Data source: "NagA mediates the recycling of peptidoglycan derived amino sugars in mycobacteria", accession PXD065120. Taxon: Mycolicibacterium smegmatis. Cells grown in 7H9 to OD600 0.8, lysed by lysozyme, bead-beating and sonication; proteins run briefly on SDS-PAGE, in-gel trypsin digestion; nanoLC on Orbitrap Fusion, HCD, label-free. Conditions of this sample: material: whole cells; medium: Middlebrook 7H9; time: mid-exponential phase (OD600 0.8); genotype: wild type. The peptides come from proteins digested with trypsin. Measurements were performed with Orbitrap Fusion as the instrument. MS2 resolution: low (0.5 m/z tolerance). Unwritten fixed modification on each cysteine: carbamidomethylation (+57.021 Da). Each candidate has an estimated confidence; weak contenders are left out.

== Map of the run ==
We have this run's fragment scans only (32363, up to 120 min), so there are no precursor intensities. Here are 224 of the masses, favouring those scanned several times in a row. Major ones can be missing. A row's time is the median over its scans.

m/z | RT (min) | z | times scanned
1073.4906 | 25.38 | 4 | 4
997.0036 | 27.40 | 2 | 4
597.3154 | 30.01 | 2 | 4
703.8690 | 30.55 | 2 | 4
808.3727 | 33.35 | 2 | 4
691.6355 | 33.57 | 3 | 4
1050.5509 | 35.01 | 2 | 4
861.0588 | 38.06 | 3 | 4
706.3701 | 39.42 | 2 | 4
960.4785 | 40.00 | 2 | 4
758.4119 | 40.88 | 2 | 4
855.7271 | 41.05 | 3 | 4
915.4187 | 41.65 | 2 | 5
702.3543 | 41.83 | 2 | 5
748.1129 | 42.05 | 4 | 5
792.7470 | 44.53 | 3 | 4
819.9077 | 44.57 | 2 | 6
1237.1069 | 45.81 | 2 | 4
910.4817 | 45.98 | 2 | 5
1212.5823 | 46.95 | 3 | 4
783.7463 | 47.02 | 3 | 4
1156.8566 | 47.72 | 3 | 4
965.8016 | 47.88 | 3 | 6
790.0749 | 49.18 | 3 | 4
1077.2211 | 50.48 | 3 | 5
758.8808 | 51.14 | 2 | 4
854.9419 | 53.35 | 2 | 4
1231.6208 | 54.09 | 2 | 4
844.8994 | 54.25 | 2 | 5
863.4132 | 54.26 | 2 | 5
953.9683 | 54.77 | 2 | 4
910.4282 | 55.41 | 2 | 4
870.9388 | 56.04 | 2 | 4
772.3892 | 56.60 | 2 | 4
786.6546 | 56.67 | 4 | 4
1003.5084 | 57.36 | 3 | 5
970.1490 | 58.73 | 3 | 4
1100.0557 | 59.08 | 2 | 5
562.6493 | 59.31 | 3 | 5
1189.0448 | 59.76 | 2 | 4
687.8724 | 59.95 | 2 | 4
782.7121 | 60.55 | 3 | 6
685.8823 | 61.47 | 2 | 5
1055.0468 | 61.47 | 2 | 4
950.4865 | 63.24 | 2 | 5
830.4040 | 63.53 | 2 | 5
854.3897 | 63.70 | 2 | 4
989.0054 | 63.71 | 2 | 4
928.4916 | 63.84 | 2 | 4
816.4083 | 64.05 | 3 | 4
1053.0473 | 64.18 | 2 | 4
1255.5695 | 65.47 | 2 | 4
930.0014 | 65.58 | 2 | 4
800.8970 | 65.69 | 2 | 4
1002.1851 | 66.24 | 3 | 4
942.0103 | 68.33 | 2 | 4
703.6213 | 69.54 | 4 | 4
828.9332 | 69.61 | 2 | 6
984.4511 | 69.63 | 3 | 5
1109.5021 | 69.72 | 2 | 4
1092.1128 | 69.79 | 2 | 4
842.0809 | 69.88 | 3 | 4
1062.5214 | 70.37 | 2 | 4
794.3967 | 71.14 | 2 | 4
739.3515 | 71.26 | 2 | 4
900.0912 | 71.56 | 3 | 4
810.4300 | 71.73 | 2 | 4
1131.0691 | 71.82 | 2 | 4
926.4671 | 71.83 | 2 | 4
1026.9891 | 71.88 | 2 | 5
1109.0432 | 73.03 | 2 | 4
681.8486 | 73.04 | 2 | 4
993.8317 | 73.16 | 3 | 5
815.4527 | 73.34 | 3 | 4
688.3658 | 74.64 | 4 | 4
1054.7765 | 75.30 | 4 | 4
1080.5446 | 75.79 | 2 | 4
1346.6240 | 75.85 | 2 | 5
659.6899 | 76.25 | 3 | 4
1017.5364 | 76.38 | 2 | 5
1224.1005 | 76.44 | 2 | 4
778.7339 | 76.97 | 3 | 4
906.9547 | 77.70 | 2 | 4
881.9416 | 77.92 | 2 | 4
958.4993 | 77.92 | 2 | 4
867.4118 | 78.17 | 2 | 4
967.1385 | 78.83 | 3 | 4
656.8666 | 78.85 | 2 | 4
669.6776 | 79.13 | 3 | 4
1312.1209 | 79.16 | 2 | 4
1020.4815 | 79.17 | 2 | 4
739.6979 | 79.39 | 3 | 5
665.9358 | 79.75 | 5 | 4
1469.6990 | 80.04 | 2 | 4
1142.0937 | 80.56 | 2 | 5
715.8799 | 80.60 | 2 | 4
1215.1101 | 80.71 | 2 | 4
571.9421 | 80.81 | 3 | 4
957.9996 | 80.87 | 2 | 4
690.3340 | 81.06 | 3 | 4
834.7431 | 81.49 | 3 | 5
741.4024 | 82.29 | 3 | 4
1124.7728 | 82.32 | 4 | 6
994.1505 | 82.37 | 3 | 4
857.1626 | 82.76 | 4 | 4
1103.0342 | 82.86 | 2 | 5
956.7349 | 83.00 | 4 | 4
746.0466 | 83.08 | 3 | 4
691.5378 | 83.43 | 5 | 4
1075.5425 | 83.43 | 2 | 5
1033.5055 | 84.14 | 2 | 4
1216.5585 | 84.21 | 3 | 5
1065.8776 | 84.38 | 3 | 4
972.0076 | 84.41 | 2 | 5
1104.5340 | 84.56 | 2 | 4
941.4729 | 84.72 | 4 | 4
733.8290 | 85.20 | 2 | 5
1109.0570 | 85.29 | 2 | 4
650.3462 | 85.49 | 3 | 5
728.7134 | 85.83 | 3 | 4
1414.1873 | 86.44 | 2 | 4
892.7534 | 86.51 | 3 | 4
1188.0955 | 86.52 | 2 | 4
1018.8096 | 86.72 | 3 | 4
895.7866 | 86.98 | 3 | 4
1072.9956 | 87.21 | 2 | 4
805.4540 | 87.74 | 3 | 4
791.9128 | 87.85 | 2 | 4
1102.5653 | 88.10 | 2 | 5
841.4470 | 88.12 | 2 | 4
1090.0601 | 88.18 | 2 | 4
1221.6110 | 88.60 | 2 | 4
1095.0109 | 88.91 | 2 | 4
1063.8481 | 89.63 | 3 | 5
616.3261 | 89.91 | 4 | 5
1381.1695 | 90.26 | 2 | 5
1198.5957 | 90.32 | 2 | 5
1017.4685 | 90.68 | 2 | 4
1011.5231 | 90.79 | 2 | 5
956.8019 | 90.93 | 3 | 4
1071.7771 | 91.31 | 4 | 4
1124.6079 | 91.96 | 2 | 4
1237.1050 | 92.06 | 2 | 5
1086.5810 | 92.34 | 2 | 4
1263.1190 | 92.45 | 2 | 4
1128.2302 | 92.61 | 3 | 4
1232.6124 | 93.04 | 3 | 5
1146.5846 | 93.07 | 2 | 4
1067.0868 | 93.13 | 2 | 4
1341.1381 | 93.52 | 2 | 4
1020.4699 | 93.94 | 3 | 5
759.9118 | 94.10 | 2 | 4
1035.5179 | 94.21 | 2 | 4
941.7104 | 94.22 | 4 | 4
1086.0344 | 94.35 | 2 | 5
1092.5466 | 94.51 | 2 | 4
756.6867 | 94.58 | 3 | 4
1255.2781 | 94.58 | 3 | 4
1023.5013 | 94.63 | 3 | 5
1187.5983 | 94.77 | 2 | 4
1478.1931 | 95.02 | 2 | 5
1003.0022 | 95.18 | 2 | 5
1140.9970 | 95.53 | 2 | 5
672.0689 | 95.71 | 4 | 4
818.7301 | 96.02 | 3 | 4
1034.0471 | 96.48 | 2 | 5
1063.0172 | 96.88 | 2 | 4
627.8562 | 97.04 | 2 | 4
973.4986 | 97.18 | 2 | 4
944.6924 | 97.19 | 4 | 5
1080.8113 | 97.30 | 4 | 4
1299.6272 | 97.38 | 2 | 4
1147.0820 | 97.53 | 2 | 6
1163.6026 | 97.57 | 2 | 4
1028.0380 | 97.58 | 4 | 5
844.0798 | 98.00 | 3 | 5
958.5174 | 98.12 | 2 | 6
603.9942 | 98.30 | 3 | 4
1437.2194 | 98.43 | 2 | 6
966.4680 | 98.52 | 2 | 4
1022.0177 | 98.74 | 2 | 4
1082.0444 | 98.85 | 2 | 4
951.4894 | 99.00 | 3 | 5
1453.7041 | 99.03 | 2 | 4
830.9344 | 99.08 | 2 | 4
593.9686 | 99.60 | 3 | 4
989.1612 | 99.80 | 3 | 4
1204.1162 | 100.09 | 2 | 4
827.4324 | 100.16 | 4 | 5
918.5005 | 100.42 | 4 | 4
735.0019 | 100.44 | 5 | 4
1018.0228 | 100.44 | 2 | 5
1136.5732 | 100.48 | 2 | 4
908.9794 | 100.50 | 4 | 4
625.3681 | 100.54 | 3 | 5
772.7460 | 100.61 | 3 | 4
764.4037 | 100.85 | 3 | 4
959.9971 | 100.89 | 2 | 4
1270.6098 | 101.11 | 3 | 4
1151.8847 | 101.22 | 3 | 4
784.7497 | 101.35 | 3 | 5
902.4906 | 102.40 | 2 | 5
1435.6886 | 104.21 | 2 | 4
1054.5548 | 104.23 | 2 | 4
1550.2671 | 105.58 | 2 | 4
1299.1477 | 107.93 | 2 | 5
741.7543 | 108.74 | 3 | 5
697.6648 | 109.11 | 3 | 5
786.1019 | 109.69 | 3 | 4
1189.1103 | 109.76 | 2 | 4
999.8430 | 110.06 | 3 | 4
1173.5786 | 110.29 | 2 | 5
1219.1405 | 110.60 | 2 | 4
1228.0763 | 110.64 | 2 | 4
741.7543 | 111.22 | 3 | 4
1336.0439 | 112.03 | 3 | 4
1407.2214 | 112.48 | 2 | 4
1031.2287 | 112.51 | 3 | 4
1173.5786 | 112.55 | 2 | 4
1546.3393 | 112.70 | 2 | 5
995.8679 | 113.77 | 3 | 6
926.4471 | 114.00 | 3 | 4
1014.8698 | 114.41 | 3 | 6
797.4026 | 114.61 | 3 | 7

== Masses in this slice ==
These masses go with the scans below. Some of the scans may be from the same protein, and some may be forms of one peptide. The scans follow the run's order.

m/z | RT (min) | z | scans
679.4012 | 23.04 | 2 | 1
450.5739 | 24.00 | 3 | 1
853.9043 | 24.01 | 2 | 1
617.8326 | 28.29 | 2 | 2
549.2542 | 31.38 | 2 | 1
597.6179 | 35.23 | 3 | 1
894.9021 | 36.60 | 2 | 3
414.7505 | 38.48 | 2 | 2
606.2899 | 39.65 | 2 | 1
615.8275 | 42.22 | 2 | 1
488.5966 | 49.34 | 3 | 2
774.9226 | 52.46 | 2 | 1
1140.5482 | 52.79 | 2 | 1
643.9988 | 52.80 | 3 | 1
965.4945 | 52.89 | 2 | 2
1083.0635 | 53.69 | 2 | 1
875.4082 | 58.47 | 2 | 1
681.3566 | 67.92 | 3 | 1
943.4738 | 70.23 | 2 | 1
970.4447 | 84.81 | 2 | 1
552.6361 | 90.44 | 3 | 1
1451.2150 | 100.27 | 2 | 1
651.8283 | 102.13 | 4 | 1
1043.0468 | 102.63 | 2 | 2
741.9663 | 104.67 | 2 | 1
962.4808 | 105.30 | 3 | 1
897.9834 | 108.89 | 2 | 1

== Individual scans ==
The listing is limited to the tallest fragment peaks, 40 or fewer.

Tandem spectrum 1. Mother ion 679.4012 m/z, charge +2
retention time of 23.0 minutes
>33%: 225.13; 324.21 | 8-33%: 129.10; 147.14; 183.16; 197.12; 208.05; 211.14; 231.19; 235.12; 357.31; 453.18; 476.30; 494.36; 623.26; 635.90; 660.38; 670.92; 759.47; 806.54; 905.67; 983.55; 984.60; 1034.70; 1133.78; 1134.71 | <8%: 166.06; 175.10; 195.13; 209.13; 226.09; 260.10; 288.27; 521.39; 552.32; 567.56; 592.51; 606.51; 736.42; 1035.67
Annotated peaks: 147.14 is y1, 260.10 is y2, 357.31 is y3, 494.36 is y4, 806.54 is y7, 905.67 is y8, 1034.70 is y9, 1133.78 is y10, 567.56 is y10^2, 635.90 is y11^2, 225.13 is b2, 324.21 is b3, 453.18 is b4, 552.32 is b5, 623.26 is b6, 736.42 is b7, 606.51 is b11^2, 129.10 is y1-H2O, 476.30 is y4-H2O, 983.55 is b9-H2O, 197.12 is a2, 1035.67 is y9 isotope, 1134.71 is y10 isotope
Sequences that fit:
#1 SHVEVALKHPIK - 99%

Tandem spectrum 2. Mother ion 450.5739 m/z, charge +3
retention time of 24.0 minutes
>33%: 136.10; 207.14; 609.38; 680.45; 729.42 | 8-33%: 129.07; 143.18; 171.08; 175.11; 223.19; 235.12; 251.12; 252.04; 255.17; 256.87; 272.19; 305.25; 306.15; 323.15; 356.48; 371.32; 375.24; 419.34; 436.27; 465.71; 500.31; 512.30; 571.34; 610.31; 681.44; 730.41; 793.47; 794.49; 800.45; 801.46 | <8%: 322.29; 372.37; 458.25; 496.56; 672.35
Annotated peaks: 175.11 is y1, 375.24 is y3, 512.30 is y4, 256.87 is y4^2, 609.38 is y5, 680.45 is y6, 793.47 is y7, 465.71 is y8^2, 235.12 is b2, 371.32 is b7^2, 207.14 is a2, 136.10 is Y immonium, 610.31 is y5 isotope, 681.44 is y6 isotope, 794.49 is y7 isotope
Sequences that fit:
#1 AYANHLAPHSIR - 99%

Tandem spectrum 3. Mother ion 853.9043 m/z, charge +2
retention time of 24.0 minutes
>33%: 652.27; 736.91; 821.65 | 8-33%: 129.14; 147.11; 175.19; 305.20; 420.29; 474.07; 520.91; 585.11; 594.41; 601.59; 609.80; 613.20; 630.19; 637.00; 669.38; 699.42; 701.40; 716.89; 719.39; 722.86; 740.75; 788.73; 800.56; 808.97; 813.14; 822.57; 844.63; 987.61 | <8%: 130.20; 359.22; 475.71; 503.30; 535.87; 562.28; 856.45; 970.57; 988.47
Annotated peaks: 175.19 is y1, 699.42 is y7, 800.56 is y8, 788.73 is y16^2, 719.39 is b7, 594.41 is y6-H2O, 970.57 is y10-H2O, 630.19 is b6-H2O, 701.40 is b7-H2O
Sequences that fit:
#1 MQESATASTTSTAPPAR - 90%

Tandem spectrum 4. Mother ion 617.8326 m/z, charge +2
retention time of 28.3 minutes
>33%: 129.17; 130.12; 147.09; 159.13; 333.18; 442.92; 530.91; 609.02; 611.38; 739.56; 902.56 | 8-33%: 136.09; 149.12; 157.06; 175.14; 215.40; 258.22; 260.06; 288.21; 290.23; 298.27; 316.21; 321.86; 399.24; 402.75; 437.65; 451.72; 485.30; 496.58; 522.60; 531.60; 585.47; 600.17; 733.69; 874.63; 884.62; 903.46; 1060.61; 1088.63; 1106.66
Annotated peaks: 147.09 is y1, 333.18 is y2, 399.24 is b3, 611.38 is b5, 902.56 is b7, 1088.63 is b8, 129.17 is y1-H2O, 316.21 is y2-NH3, 884.62 is b7-H2O, 215.40 is a2, 1060.61 is a8, 496.58 is y3 or b4, 739.56 is y5 or b6, 609.02 is p-H2O^2, 136.09 is Y immonium, 159.13 is W immonium, 903.46 is b7 isotope
Sequences that fit:
#1 LERPDKYWK - 99%

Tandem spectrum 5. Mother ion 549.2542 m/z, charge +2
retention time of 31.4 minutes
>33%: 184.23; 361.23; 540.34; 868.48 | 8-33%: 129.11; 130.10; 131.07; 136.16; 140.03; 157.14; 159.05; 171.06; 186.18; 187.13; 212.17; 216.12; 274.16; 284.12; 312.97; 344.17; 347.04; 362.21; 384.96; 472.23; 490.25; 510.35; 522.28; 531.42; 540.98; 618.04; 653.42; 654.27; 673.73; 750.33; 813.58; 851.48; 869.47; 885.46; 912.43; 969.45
Annotated peaks: 361.23 is y2, 490.25 is y3, 653.42 is y4, 868.48 is y6, 969.45 is y7, 157.14 is y1-H2O, 344.17 is y2-NH3, 472.23 is y3-H2O, 750.33 is y5-NH3, 212.17 is b2-H2O, 540.34 is p-H2O^2, 136.16 is Y immonium, 159.05 is W immonium, 362.21 is y2 isotope, 654.27 is y4 isotope, 869.47 is y6 isotope
Sequences that fit:
#1 QTTNYEWR - 99%

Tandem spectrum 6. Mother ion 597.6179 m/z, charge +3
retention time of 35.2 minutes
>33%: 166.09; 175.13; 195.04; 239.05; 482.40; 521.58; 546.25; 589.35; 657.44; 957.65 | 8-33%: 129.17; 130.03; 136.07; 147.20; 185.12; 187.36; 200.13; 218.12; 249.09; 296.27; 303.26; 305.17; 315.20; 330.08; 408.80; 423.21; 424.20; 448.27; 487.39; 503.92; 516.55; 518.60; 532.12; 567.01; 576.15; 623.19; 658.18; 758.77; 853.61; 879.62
Annotated peaks: 175.13 is y1, 546.25 is y4, 623.19 is b11^2
Sequences that fit:
#1 TSTDHAPWHIVPCNR - 90%

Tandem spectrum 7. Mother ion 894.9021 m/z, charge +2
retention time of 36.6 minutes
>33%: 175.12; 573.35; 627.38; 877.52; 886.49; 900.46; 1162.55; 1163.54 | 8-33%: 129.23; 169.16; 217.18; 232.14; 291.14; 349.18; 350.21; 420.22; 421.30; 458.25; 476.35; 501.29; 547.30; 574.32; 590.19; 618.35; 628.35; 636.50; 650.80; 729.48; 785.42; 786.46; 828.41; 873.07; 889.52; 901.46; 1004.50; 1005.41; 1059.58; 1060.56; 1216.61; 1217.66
Annotated peaks: 175.12 is y1, 627.38 is y5, 889.52 is y7, 1004.50 is y8, 1216.61 is y10, 458.25 is b4, 573.35 is b5, 785.42 is b7, 900.46 is b8, 1162.55 is b10, 217.18 is a2, 574.32 is b5 isotope, 628.35 is y5 isotope, 901.46 is b8 isotope, 1005.41 is y8 isotope, 1163.54 is b10 isotope, 1217.66 is y10 isotope
Sequences that fit:
#1 LMGRDPDDFDHVTDR - 90%

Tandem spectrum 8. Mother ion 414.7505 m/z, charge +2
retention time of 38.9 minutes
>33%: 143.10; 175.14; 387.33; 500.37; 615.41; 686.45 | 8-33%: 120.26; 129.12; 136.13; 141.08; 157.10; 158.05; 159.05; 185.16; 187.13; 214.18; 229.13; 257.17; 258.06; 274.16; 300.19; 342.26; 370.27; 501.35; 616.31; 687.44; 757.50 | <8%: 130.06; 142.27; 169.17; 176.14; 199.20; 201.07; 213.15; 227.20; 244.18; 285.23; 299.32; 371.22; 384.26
Annotated peaks: 175.14 is y1, 274.16 is y2, 387.33 is y3, 500.37 is y4, 615.41 is y5, 686.45 is y6, 757.50 is y7, 143.10 is b2, 214.18 is b3, 157.10 is y1-H2O, 257.17 is y2-NH3, 299.32 is y5-H2O^2, 370.27 is y3-NH3 or y7-H2O^2, 501.35 is y4 isotope, 616.31 is y5 isotope, 687.44 is y6 isotope
Sequences that fit:
#1 AAADLLVR - 99%

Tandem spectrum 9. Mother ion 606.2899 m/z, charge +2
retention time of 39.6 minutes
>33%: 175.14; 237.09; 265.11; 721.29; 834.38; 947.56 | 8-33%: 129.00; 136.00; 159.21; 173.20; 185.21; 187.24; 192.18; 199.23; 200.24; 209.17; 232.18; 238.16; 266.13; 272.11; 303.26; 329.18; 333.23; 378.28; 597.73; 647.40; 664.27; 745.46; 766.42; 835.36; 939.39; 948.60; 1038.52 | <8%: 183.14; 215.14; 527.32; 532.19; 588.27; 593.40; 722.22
Annotated peaks: 175.14 is y1, 593.40 is y4, 664.27 is y5, 721.29 is y6, 834.38 is y7, 947.56 is y8, 265.11 is b2, 378.28 is b3, 237.09 is a2, 136.00 is Y immonium, 722.22 is y6 isotope, 835.36 is y7 isotope, 948.60 is y8 isotope
Sequences that fit:
#1 TYLIGAECER - 99%

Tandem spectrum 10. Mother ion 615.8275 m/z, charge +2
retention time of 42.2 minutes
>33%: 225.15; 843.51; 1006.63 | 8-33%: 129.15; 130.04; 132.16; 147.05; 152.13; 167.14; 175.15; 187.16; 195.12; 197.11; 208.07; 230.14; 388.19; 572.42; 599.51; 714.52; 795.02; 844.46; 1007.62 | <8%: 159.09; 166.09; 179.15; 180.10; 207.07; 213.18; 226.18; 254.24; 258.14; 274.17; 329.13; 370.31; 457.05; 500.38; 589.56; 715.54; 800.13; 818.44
Annotated peaks: 175.15 is y1, 274.17 is y2, 500.38 is y4, 599.51 is y5, 714.52 is y6, 843.51 is y7, 1006.63 is y8, 572.42 is y9^2, 225.15 is b2, 388.19 is b3, 844.46 is b7, 207.07 is b2-H2O, 208.07 is b2-NH3, 197.11 is a2, 715.54 is y6 isotope, 1007.62 is y8 isotope
Sequences that fit:
#1 SHYEDVLIVR - 99%

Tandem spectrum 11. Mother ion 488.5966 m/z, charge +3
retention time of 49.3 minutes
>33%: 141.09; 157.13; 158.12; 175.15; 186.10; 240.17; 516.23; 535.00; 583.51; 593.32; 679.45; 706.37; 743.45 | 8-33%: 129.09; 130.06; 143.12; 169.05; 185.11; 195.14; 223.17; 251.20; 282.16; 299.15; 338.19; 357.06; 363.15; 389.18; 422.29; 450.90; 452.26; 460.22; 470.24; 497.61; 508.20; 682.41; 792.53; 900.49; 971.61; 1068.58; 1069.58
Annotated peaks: 175.15 is y1, 593.32 is y5, 706.37 is y6, 422.29 is y7^2, 900.49 is y8, 971.61 is y9, 1068.58 is y10, 535.00 is y10^2, 357.06 is y10^3, 583.51 is y11^2, 389.18 is y11^3, 186.10 is b2, 299.15 is b3, 157.13 is y1-H2O, 169.05 is b2-NH3, 158.12 is a2, 282.16 is b3-NH3 or y7^3, 450.90 is y8^2 or y13^3, 1069.58 is y10 isotope
Sequences that fit:
#1 NALPPAGHIGVFDR - 98%

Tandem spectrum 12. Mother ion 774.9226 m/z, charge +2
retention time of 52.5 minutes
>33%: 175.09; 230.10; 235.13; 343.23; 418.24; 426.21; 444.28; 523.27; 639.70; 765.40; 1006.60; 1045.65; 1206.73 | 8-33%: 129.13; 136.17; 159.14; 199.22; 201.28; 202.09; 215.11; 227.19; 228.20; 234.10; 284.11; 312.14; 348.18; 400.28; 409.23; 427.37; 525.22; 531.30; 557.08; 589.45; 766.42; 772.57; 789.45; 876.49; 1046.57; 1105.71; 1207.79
Annotated peaks: 234.10 is y2, 418.24 is y4, 531.30 is y5, 765.40 is y7, 1006.60 is y9, 1105.71 is y10, 1206.73 is y11, 230.10 is b2, 343.23 is b3, 444.28 is b4, 129.13 is y1-H2O, 400.28 is y4-H2O, 876.49 is y8-NH3, 426.21 is b4-H2O, 525.22 is b5-H2O, 202.09 is a2, 427.37 is b4-H2O isotope, 1207.79 is y11 isotope
Sequences that fit:
#1 NDLTVLQPHLPSSK - 99%

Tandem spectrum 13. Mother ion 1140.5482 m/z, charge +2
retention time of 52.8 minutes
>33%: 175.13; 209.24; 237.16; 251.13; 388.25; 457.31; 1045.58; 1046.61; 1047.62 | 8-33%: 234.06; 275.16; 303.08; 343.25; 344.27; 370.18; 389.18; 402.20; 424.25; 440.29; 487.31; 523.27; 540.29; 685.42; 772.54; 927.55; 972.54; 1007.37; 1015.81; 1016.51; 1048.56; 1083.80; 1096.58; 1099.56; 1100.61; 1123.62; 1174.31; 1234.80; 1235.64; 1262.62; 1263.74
Annotated peaks: 175.13 is y1, 343.25 is y3, 457.31 is y4, 685.42 is y6, 927.55 is y8, 1099.56 is y10, 1262.62 is y11, 1015.81 is y18^2, 251.13 is b2, 388.25 is b3, 487.31 is b4, 440.29 is y4-NH3, 370.18 is b3-H2O, 772.54 is b7-H2O, 389.18 is b3 isotope, 1100.61 is y10 isotope, 1263.74 is y11 isotope
Sequences that fit:
#1 LHHVSTDEVYGDLELDNPAR - 99%

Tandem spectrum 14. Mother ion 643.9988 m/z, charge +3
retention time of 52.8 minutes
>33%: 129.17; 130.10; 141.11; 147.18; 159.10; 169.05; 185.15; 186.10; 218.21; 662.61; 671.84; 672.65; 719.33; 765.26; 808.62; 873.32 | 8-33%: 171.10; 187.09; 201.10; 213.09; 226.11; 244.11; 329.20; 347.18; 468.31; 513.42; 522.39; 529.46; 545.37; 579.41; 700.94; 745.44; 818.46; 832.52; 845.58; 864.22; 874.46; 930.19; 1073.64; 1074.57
Annotated peaks: 147.18 is y1, 218.21 is y2, 347.18 is y3, 671.84 is y11^2, 765.26 is y12^2, 808.62 is y13^2, 873.32 is y14^2, 930.19 is y15^2, 186.10 is b2, 129.17 is y1-H2O, 201.10 is y2-NH3, 864.22 is y14-H2O^2, 159.10 is W immonium
Sequences that fit:
#1 ANESWWRPLKDTVEAK - 99%

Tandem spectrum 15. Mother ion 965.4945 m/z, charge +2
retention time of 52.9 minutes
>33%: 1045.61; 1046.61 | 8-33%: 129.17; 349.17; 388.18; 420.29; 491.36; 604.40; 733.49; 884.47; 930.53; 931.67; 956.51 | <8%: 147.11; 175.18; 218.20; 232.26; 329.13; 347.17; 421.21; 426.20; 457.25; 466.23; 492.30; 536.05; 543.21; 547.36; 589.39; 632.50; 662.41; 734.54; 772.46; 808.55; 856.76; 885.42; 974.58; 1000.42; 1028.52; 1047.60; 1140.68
Same neutral mass as scan 14, in a different charge state and at about the same time. Recurring here: scan 14's y1, y2, y3 and y13^2.
Annotated peaks: 147.11 is y1, 218.20 is y2, 347.17 is y3, 547.36 is y5, 662.41 is y6, 1000.42 is y9, 808.55 is y13^2, 930.53 is b7, 1140.68 is b9, 129.17 is y1-H2O, 329.13 is y3-H2O, 772.46 is y7-H2O, 956.51 is p-H2O^2, 931.67 is b7 isotope
Sequences that fit:
#1 ANESWWRPLKDTVEAK - 99%

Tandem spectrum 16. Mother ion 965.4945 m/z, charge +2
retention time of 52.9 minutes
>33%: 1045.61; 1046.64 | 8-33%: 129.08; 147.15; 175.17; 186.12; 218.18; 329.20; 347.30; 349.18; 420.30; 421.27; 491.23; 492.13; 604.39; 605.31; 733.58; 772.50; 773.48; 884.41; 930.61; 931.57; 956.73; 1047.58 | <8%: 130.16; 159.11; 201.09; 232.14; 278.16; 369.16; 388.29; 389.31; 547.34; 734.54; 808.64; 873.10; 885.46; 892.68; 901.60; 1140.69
The same precursor as scan 15 and at about the same time. Recurring here: that scan's b9, y1, y2, y3, y5 and y13^2.
Annotated peaks: 147.15 is y1, 218.18 is y2, 347.30 is y3, 547.34 is y5, 808.64 is y13^2, 873.10 is y14^2, 186.12 is b2, 1140.69 is b9, 892.68 is b15^2, 129.08 is y1-H2O, 201.09 is y2-NH3, 329.20 is y3-H2O, 772.50 is y7-H2O, 956.73 is p-H2O^2, 159.11 is W immonium
Sequences that fit:
#1 ANESWWRPLKDTVEAK - 99%

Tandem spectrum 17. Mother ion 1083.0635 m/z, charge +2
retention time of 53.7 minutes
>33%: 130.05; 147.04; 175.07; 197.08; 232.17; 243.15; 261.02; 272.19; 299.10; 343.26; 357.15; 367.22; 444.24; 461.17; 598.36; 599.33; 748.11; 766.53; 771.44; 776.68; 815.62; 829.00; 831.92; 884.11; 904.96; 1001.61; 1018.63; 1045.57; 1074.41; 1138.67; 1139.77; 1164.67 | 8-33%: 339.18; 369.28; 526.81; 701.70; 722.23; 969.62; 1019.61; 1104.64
Annotated peaks: 147.04 is y1, 771.44 is y15^2, 904.96 is y18^2, 243.15 is b2, 357.15 is b3, 1138.67 is b11, 339.18 is b3-H2O, 1074.41 is p-H2O^2
Sequences that fit:
#1 IENPVAVVNTTSHSEAANALK - 90%

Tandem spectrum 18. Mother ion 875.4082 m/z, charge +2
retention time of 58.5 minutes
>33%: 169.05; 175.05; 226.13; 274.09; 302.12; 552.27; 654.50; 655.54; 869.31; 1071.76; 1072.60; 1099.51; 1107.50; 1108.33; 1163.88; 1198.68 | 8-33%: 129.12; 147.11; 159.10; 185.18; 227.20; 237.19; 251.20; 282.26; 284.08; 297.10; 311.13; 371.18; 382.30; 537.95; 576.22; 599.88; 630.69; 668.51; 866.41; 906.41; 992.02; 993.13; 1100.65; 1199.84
Annotated peaks: 175.05 is y1, 869.31 is y7, 1099.51 is y9, 1198.68 is y10, 599.88 is y10^2, 668.51 is y11^2, 302.12 is b2, 552.27 is b4, 284.08 is b2-H2O, 274.09 is a2, 866.41 is p-H2O^2, 159.10 is W immonium, 1100.65 is y9 isotope, 1199.84 is y10 isotope
Sequences that fit:
#1 DWIHVDDHNSAVWR - 90%

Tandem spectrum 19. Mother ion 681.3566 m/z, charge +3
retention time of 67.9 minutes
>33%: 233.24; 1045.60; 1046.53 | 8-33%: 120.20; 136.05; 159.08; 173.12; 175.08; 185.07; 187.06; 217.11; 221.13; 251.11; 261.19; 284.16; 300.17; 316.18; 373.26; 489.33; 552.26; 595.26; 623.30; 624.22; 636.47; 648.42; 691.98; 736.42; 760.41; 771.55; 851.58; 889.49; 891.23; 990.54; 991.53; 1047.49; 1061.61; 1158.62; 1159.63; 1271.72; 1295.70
Annotated peaks: 175.08 is y1, 851.58 is y7, 1271.72 is y11, 636.47 is y11^2, 736.42 is y13^2, 217.11 is b2, 316.18 is b3, 771.55 is b8, 691.98 is y12-H2O^2, 136.05 is Y immonium
Sequences that fit:
#1 TDVAIAAEPDAHYVLISTR - 90%

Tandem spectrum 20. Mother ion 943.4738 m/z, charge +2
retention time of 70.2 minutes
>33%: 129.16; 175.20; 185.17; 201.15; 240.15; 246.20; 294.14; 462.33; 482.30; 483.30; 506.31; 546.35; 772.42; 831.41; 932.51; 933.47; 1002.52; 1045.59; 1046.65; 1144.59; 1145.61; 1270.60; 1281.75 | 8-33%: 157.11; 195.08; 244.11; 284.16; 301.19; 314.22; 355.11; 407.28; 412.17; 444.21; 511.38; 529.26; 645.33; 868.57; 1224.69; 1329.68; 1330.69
Annotated peaks: 175.20 is y1, 246.20 is y2, 546.35 is y5, 645.33 is y6, 831.41 is y7, 932.51 is y8, 1045.59 is y9, 1144.59 is y10, 1329.68 is y12, 185.17 is b2, 314.22 is b3, 1224.69 is b11-NH3, 157.11 is a2 or y1-H2O, 529.26 is a5 or y5-NH3, 933.47 is y8 isotope, 1046.65 is y9 isotope, 1330.69 is y12 isotope
Sequences that fit:
#1 IAEQDGQVITWVQGDAR - 99%

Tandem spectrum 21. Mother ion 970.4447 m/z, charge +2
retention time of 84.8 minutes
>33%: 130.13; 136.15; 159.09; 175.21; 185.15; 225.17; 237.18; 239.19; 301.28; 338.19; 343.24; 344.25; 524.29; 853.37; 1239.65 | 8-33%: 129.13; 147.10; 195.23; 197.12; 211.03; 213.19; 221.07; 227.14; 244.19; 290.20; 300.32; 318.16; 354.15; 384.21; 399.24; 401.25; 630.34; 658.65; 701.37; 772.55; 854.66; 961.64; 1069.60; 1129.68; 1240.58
Annotated peaks: 175.21 is y1, 338.19 is y2, 524.29 is y3, 853.37 is y6, 1069.60 is y8, 1239.65 is y10, 239.19 is b2, 354.15 is b3, 630.34 is b5, 701.37 is b6, 221.07 is b2-H2O, 211.03 is a2, 961.64 is p-H2O^2, 136.15 is Y immonium, 159.09 is W immonium, 1240.58 is y10 isotope
Sequences that fit:
#1 HTDFEAGLTDTIDWYR - 99%

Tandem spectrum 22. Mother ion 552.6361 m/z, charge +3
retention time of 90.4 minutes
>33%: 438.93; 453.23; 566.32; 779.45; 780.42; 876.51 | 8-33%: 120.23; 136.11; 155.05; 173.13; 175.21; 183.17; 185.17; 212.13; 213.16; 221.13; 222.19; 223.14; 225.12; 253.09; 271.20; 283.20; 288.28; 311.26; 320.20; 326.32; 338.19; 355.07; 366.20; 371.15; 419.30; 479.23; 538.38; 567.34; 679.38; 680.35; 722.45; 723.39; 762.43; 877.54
Annotated peaks: 175.21 is y1, 288.28 is y2, 419.30 is y3, 722.45 is y6, 779.45 is y7, 876.51 is y8, 438.93 is y8^2, 338.19 is b3, 453.23 is b4, 679.38 is b6, 271.20 is y2-NH3, 183.17 is b2-H2O, 320.20 is b3-H2O, 173.13 is a2, 566.32 is y4 or b5, 762.43 is b7-H2O or y7-NH3, 120.23 is F immonium, 680.35 is b6 isotope, 723.39 is y6 isotope
Sequences that fit:
#1 SIHDLLTPGGVFMIR - 99%

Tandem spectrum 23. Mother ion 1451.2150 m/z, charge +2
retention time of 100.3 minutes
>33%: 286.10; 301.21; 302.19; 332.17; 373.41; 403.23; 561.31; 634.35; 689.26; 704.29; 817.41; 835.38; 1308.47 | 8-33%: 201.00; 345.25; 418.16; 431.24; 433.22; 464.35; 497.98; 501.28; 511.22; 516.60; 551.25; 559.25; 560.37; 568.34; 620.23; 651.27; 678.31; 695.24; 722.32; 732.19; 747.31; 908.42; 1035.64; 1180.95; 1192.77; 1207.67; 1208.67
Annotated peaks: 301.21 is y3, 464.35 is y4, 561.31 is y5, 689.26 is y6, 332.17 is b3, 403.23 is b4, 651.27 is b6, 722.32 is b7, 835.38 is b8, 704.29 is b7-H2O, 817.41 is b8-H2O
Sequences that fit:
#1 DTDAM(+15.99)TALLADDVVFTSPVAYKPYPGK - 90%

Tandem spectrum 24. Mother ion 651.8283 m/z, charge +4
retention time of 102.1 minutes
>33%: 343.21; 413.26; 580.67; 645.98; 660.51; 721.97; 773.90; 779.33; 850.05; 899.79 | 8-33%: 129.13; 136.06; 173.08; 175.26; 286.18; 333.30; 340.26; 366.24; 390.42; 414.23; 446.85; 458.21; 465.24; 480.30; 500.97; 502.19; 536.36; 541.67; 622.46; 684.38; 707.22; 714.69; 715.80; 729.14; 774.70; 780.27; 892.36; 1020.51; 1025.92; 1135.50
Annotated peaks: 175.26 is y1, 413.26 is y3, 333.30 is y5^2, 779.33 is y7, 390.42 is y7^2, 892.36 is y8, 446.85 is y8^2, 1020.51 is y9, 1135.50 is y10, 660.51 is y12^2, 729.14 is y13^2, 850.05 is y15^2, 899.79 is y16^2, 645.98 is y17^3, 1025.92 is y18^2, 684.38 is y18^3, 721.97 is y19^3, 773.90 is y21^3, 173.08 is b2, 286.18 is b3, 343.21 is b4, 414.23 is y3 isotope, 780.27 is y7 isotope
Sequences that fit:
#1 DGLGVLDHVLEHALDQLGGHDHTR - 99%

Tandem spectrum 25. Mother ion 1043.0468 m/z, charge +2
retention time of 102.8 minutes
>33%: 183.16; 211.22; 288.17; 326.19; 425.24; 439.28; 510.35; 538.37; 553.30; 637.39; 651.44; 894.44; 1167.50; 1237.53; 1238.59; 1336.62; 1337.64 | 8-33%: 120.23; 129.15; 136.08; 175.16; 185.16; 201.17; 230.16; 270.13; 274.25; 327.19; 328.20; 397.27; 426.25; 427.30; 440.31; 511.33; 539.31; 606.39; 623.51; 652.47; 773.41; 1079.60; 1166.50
Annotated peaks: 175.16 is y1, 274.25 is y2, 328.20 is b3, 1167.50 is b11, 201.17 is a2
Sequences that fit:
#1 NNVLGTINVLEACREAGVR - 50%
#2 AGGKGLSGGFSSRSLYSLGGAR - 15%
More than one sequence is compatible with the scan.

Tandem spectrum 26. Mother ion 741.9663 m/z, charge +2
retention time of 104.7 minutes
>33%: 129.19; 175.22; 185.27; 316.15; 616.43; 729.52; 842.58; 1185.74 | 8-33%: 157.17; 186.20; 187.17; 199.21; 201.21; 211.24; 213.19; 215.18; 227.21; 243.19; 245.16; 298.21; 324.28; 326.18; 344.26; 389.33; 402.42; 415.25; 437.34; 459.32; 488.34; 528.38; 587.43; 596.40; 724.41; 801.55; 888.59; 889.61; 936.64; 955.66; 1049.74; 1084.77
Annotated peaks: 175.22 is y1, 616.43 is y5, 729.52 is y6, 842.58 is y7, 955.66 is y8, 1084.77 is y9, 1185.74 is y10, 185.27 is b2, 298.21 is b3, 528.38 is b5, 1049.74 is b10-H2O, 157.17 is a2 or y1-H2O
Sequences that fit:
#1 LAITELLIEALKR - 99%

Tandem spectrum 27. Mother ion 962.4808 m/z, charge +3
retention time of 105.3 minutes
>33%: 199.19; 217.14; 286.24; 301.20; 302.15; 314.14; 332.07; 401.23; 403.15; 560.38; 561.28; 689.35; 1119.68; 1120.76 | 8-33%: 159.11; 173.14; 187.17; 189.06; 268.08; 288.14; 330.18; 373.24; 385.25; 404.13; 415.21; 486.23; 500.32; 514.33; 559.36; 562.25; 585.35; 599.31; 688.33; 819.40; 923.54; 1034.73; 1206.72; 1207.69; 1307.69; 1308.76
Compared with scan 23, the neutral mass is about 15.99 Da lighter. Recurring here: that scan's b3, b4, y3, y5 and y6. Moved by the same mass: that scan's b8 to 819.40.
Annotated peaks: 301.20 is y3, 561.28 is y5, 689.35 is y6, 923.54 is y8, 1119.68 is y10, 560.38 is y10^2, 1206.72 is y11, 1307.69 is y12, 217.14 is b2, 332.07 is b3, 403.15 is b4, 819.40 is b8, 187.17 is y2-NH3, 314.14 is b3-H2O, 688.33 is b7-H2O, 189.06 is a2, 404.13 is b4 isotope, 562.25 is y5 isotope, 1120.76 is y10 isotope
Sequences that fit:
#1 DTDAMTALLADDVVFTSPVAYKPYPGK - 90%

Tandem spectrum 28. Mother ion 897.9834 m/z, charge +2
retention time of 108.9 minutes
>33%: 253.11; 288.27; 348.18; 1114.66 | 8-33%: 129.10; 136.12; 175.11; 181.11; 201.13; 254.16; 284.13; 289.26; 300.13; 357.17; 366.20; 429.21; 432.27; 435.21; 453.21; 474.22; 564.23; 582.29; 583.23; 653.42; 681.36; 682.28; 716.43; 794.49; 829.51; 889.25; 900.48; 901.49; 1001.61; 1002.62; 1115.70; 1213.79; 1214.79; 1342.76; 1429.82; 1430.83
Annotated peaks: 175.11 is y1, 288.27 is y2, 474.22 is y4, 716.43 is y6, 829.51 is y7, 900.48 is y8, 1001.61 is y9, 1114.66 is y10, 1213.79 is y11, 1342.76 is y12, 1429.82 is y13, 253.11 is b2, 366.20 is b3, 453.21 is b4, 582.29 is b5, 681.36 is b6, 794.49 is b7, 348.18 is b3-H2O, 435.21 is b4-H2O, 564.23 is b5-H2O, 653.42 is a6, 889.25 is p-H2O^2, 583.23 is b5 isotope, 682.28 is b6 isotope, 901.49 is y8 isotope, 1002.62 is y9 isotope, 1115.70 is y10 isotope, 1214.79 is y11 isotope, 1430.83 is y13 isotope
Sequences that fit:
#1 HDLSEVLTALLEADLR - 99%

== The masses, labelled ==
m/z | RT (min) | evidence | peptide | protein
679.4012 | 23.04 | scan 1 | SHVEVALKHPIK | 2-nitropropane dioxygenase NPD (I7G986)
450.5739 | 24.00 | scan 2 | AYANHLAPHSIR | Short-chain dehydrogenase/reductase SDR (I7FC25)
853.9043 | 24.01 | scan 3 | MQESATASTTSTAPPAR | GntR-family transcription regulator (I7G8P4)
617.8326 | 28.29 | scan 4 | LERPDKYWK | Polyphosphate kinase-2-related domain-containing protein (I7FEU6)
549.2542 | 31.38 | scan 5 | QTTNYEWR | Methyltransferase type 11 (I7G4F7)
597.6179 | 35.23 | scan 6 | TSTDHAPWHIVPCNR | Polyphosphate kinase-2-related domain-containing protein (I7FEU6)
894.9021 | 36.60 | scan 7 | LMGRDPDDFDHVTDR | rmlB
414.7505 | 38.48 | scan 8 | AAADLLVR | rmlB
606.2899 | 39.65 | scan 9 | TYLIGAECER | rmlB
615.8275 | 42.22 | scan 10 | SHYEDVLIVR | Polyphosphate kinase-2-related domain-containing protein (I7FEU6)
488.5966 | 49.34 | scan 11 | NALPPAGHIGVFDR | Polyphosphate kinase-2-related domain-containing protein (I7FEU6)
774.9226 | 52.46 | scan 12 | NDLTVLQPHLPSSK | Methyltransferase type 11 (I7G4F7)
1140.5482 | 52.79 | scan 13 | LHHVSTDEVYGDLELDNPAR | rmlB
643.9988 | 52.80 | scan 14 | ANESWWRPLKDTVEAK | rmlB
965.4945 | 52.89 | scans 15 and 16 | ANESWWRPLKDTVEAK | rmlB
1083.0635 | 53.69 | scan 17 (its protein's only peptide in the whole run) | IENPVAVVNTTSHSEAANALK | Sulfate-binding protein (A0R0W7) (rests on one peptide)
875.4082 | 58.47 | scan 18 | DWIHVDDHNSAVWR | rmlB
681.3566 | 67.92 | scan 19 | TDVAIAAEPDAHYVLISTR | CysO-cysteine peptidase (I7FR33)
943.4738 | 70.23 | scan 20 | IAEQDGQVITWVQGDAR | Methyltransferase type 11 (I7G4F7)
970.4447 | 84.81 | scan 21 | HTDFEAGLTDTIDWYR | rmlB
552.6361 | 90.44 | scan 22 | SIHDLLTPGGVFMIR | Methyltransferase type 11 (I7G4F7)
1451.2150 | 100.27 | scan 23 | DTDAM(+15.99)TALLADDVVFTSPVAYKPYPGK | NADH:flavin oxidoreductase/nadh oxidase (I7GB82)
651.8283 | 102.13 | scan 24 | DGLGVLDHVLEHALDQLGGHDHTR | Molybdenum cofactor synthesis domain protein (A0R447)
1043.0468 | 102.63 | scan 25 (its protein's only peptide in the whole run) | NNVLGTINVLEACREAGVR (uncertain) | NAD dependent epimerase/dehydratase family protein (A0R4X3), if the peptide is right (rests on one peptide)
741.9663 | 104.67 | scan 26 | LAITELLIEALKR | Polyphosphate kinase-2-related domain-containing protein (I7FEU6)
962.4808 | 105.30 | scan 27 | DTDAMTALLADDVVFTSPVAYKPYPGK | NADH:flavin oxidoreductase/nadh oxidase (I7GB82)
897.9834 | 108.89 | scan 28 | HDLSEVLTALLEADLR | Methyltransferase type 11 (I7G4F7)

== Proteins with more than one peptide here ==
- Scans 4, 6, 10, 11 and 26: 5 peptides of Polyphosphate kinase-2-related domain-containing protein (MSMEI_0893, I7FEU6). These scans cover residues 137-160, 211-219, 245-259 and 265-277 of its 299 residues.
- Scans 5, 12, 20, 22 and 28: 5 peptides of Methyltransferase type 11 (MSMEI_4029, I7G4F7). These scans cover residues 60-73, 117-133, 165-179 and 224-247 of its 293 residues.
- Scans 7, 8, 9, 13, 14, 15, 16, 18 and 21: 7 peptides of dTDP-glucose 4,6-dehydratase (rmlB, A0QSK6). These scans cover residues 115-134, 152-159, 212-225, 235-244, 256-270 and 294-325 of its 331 residues.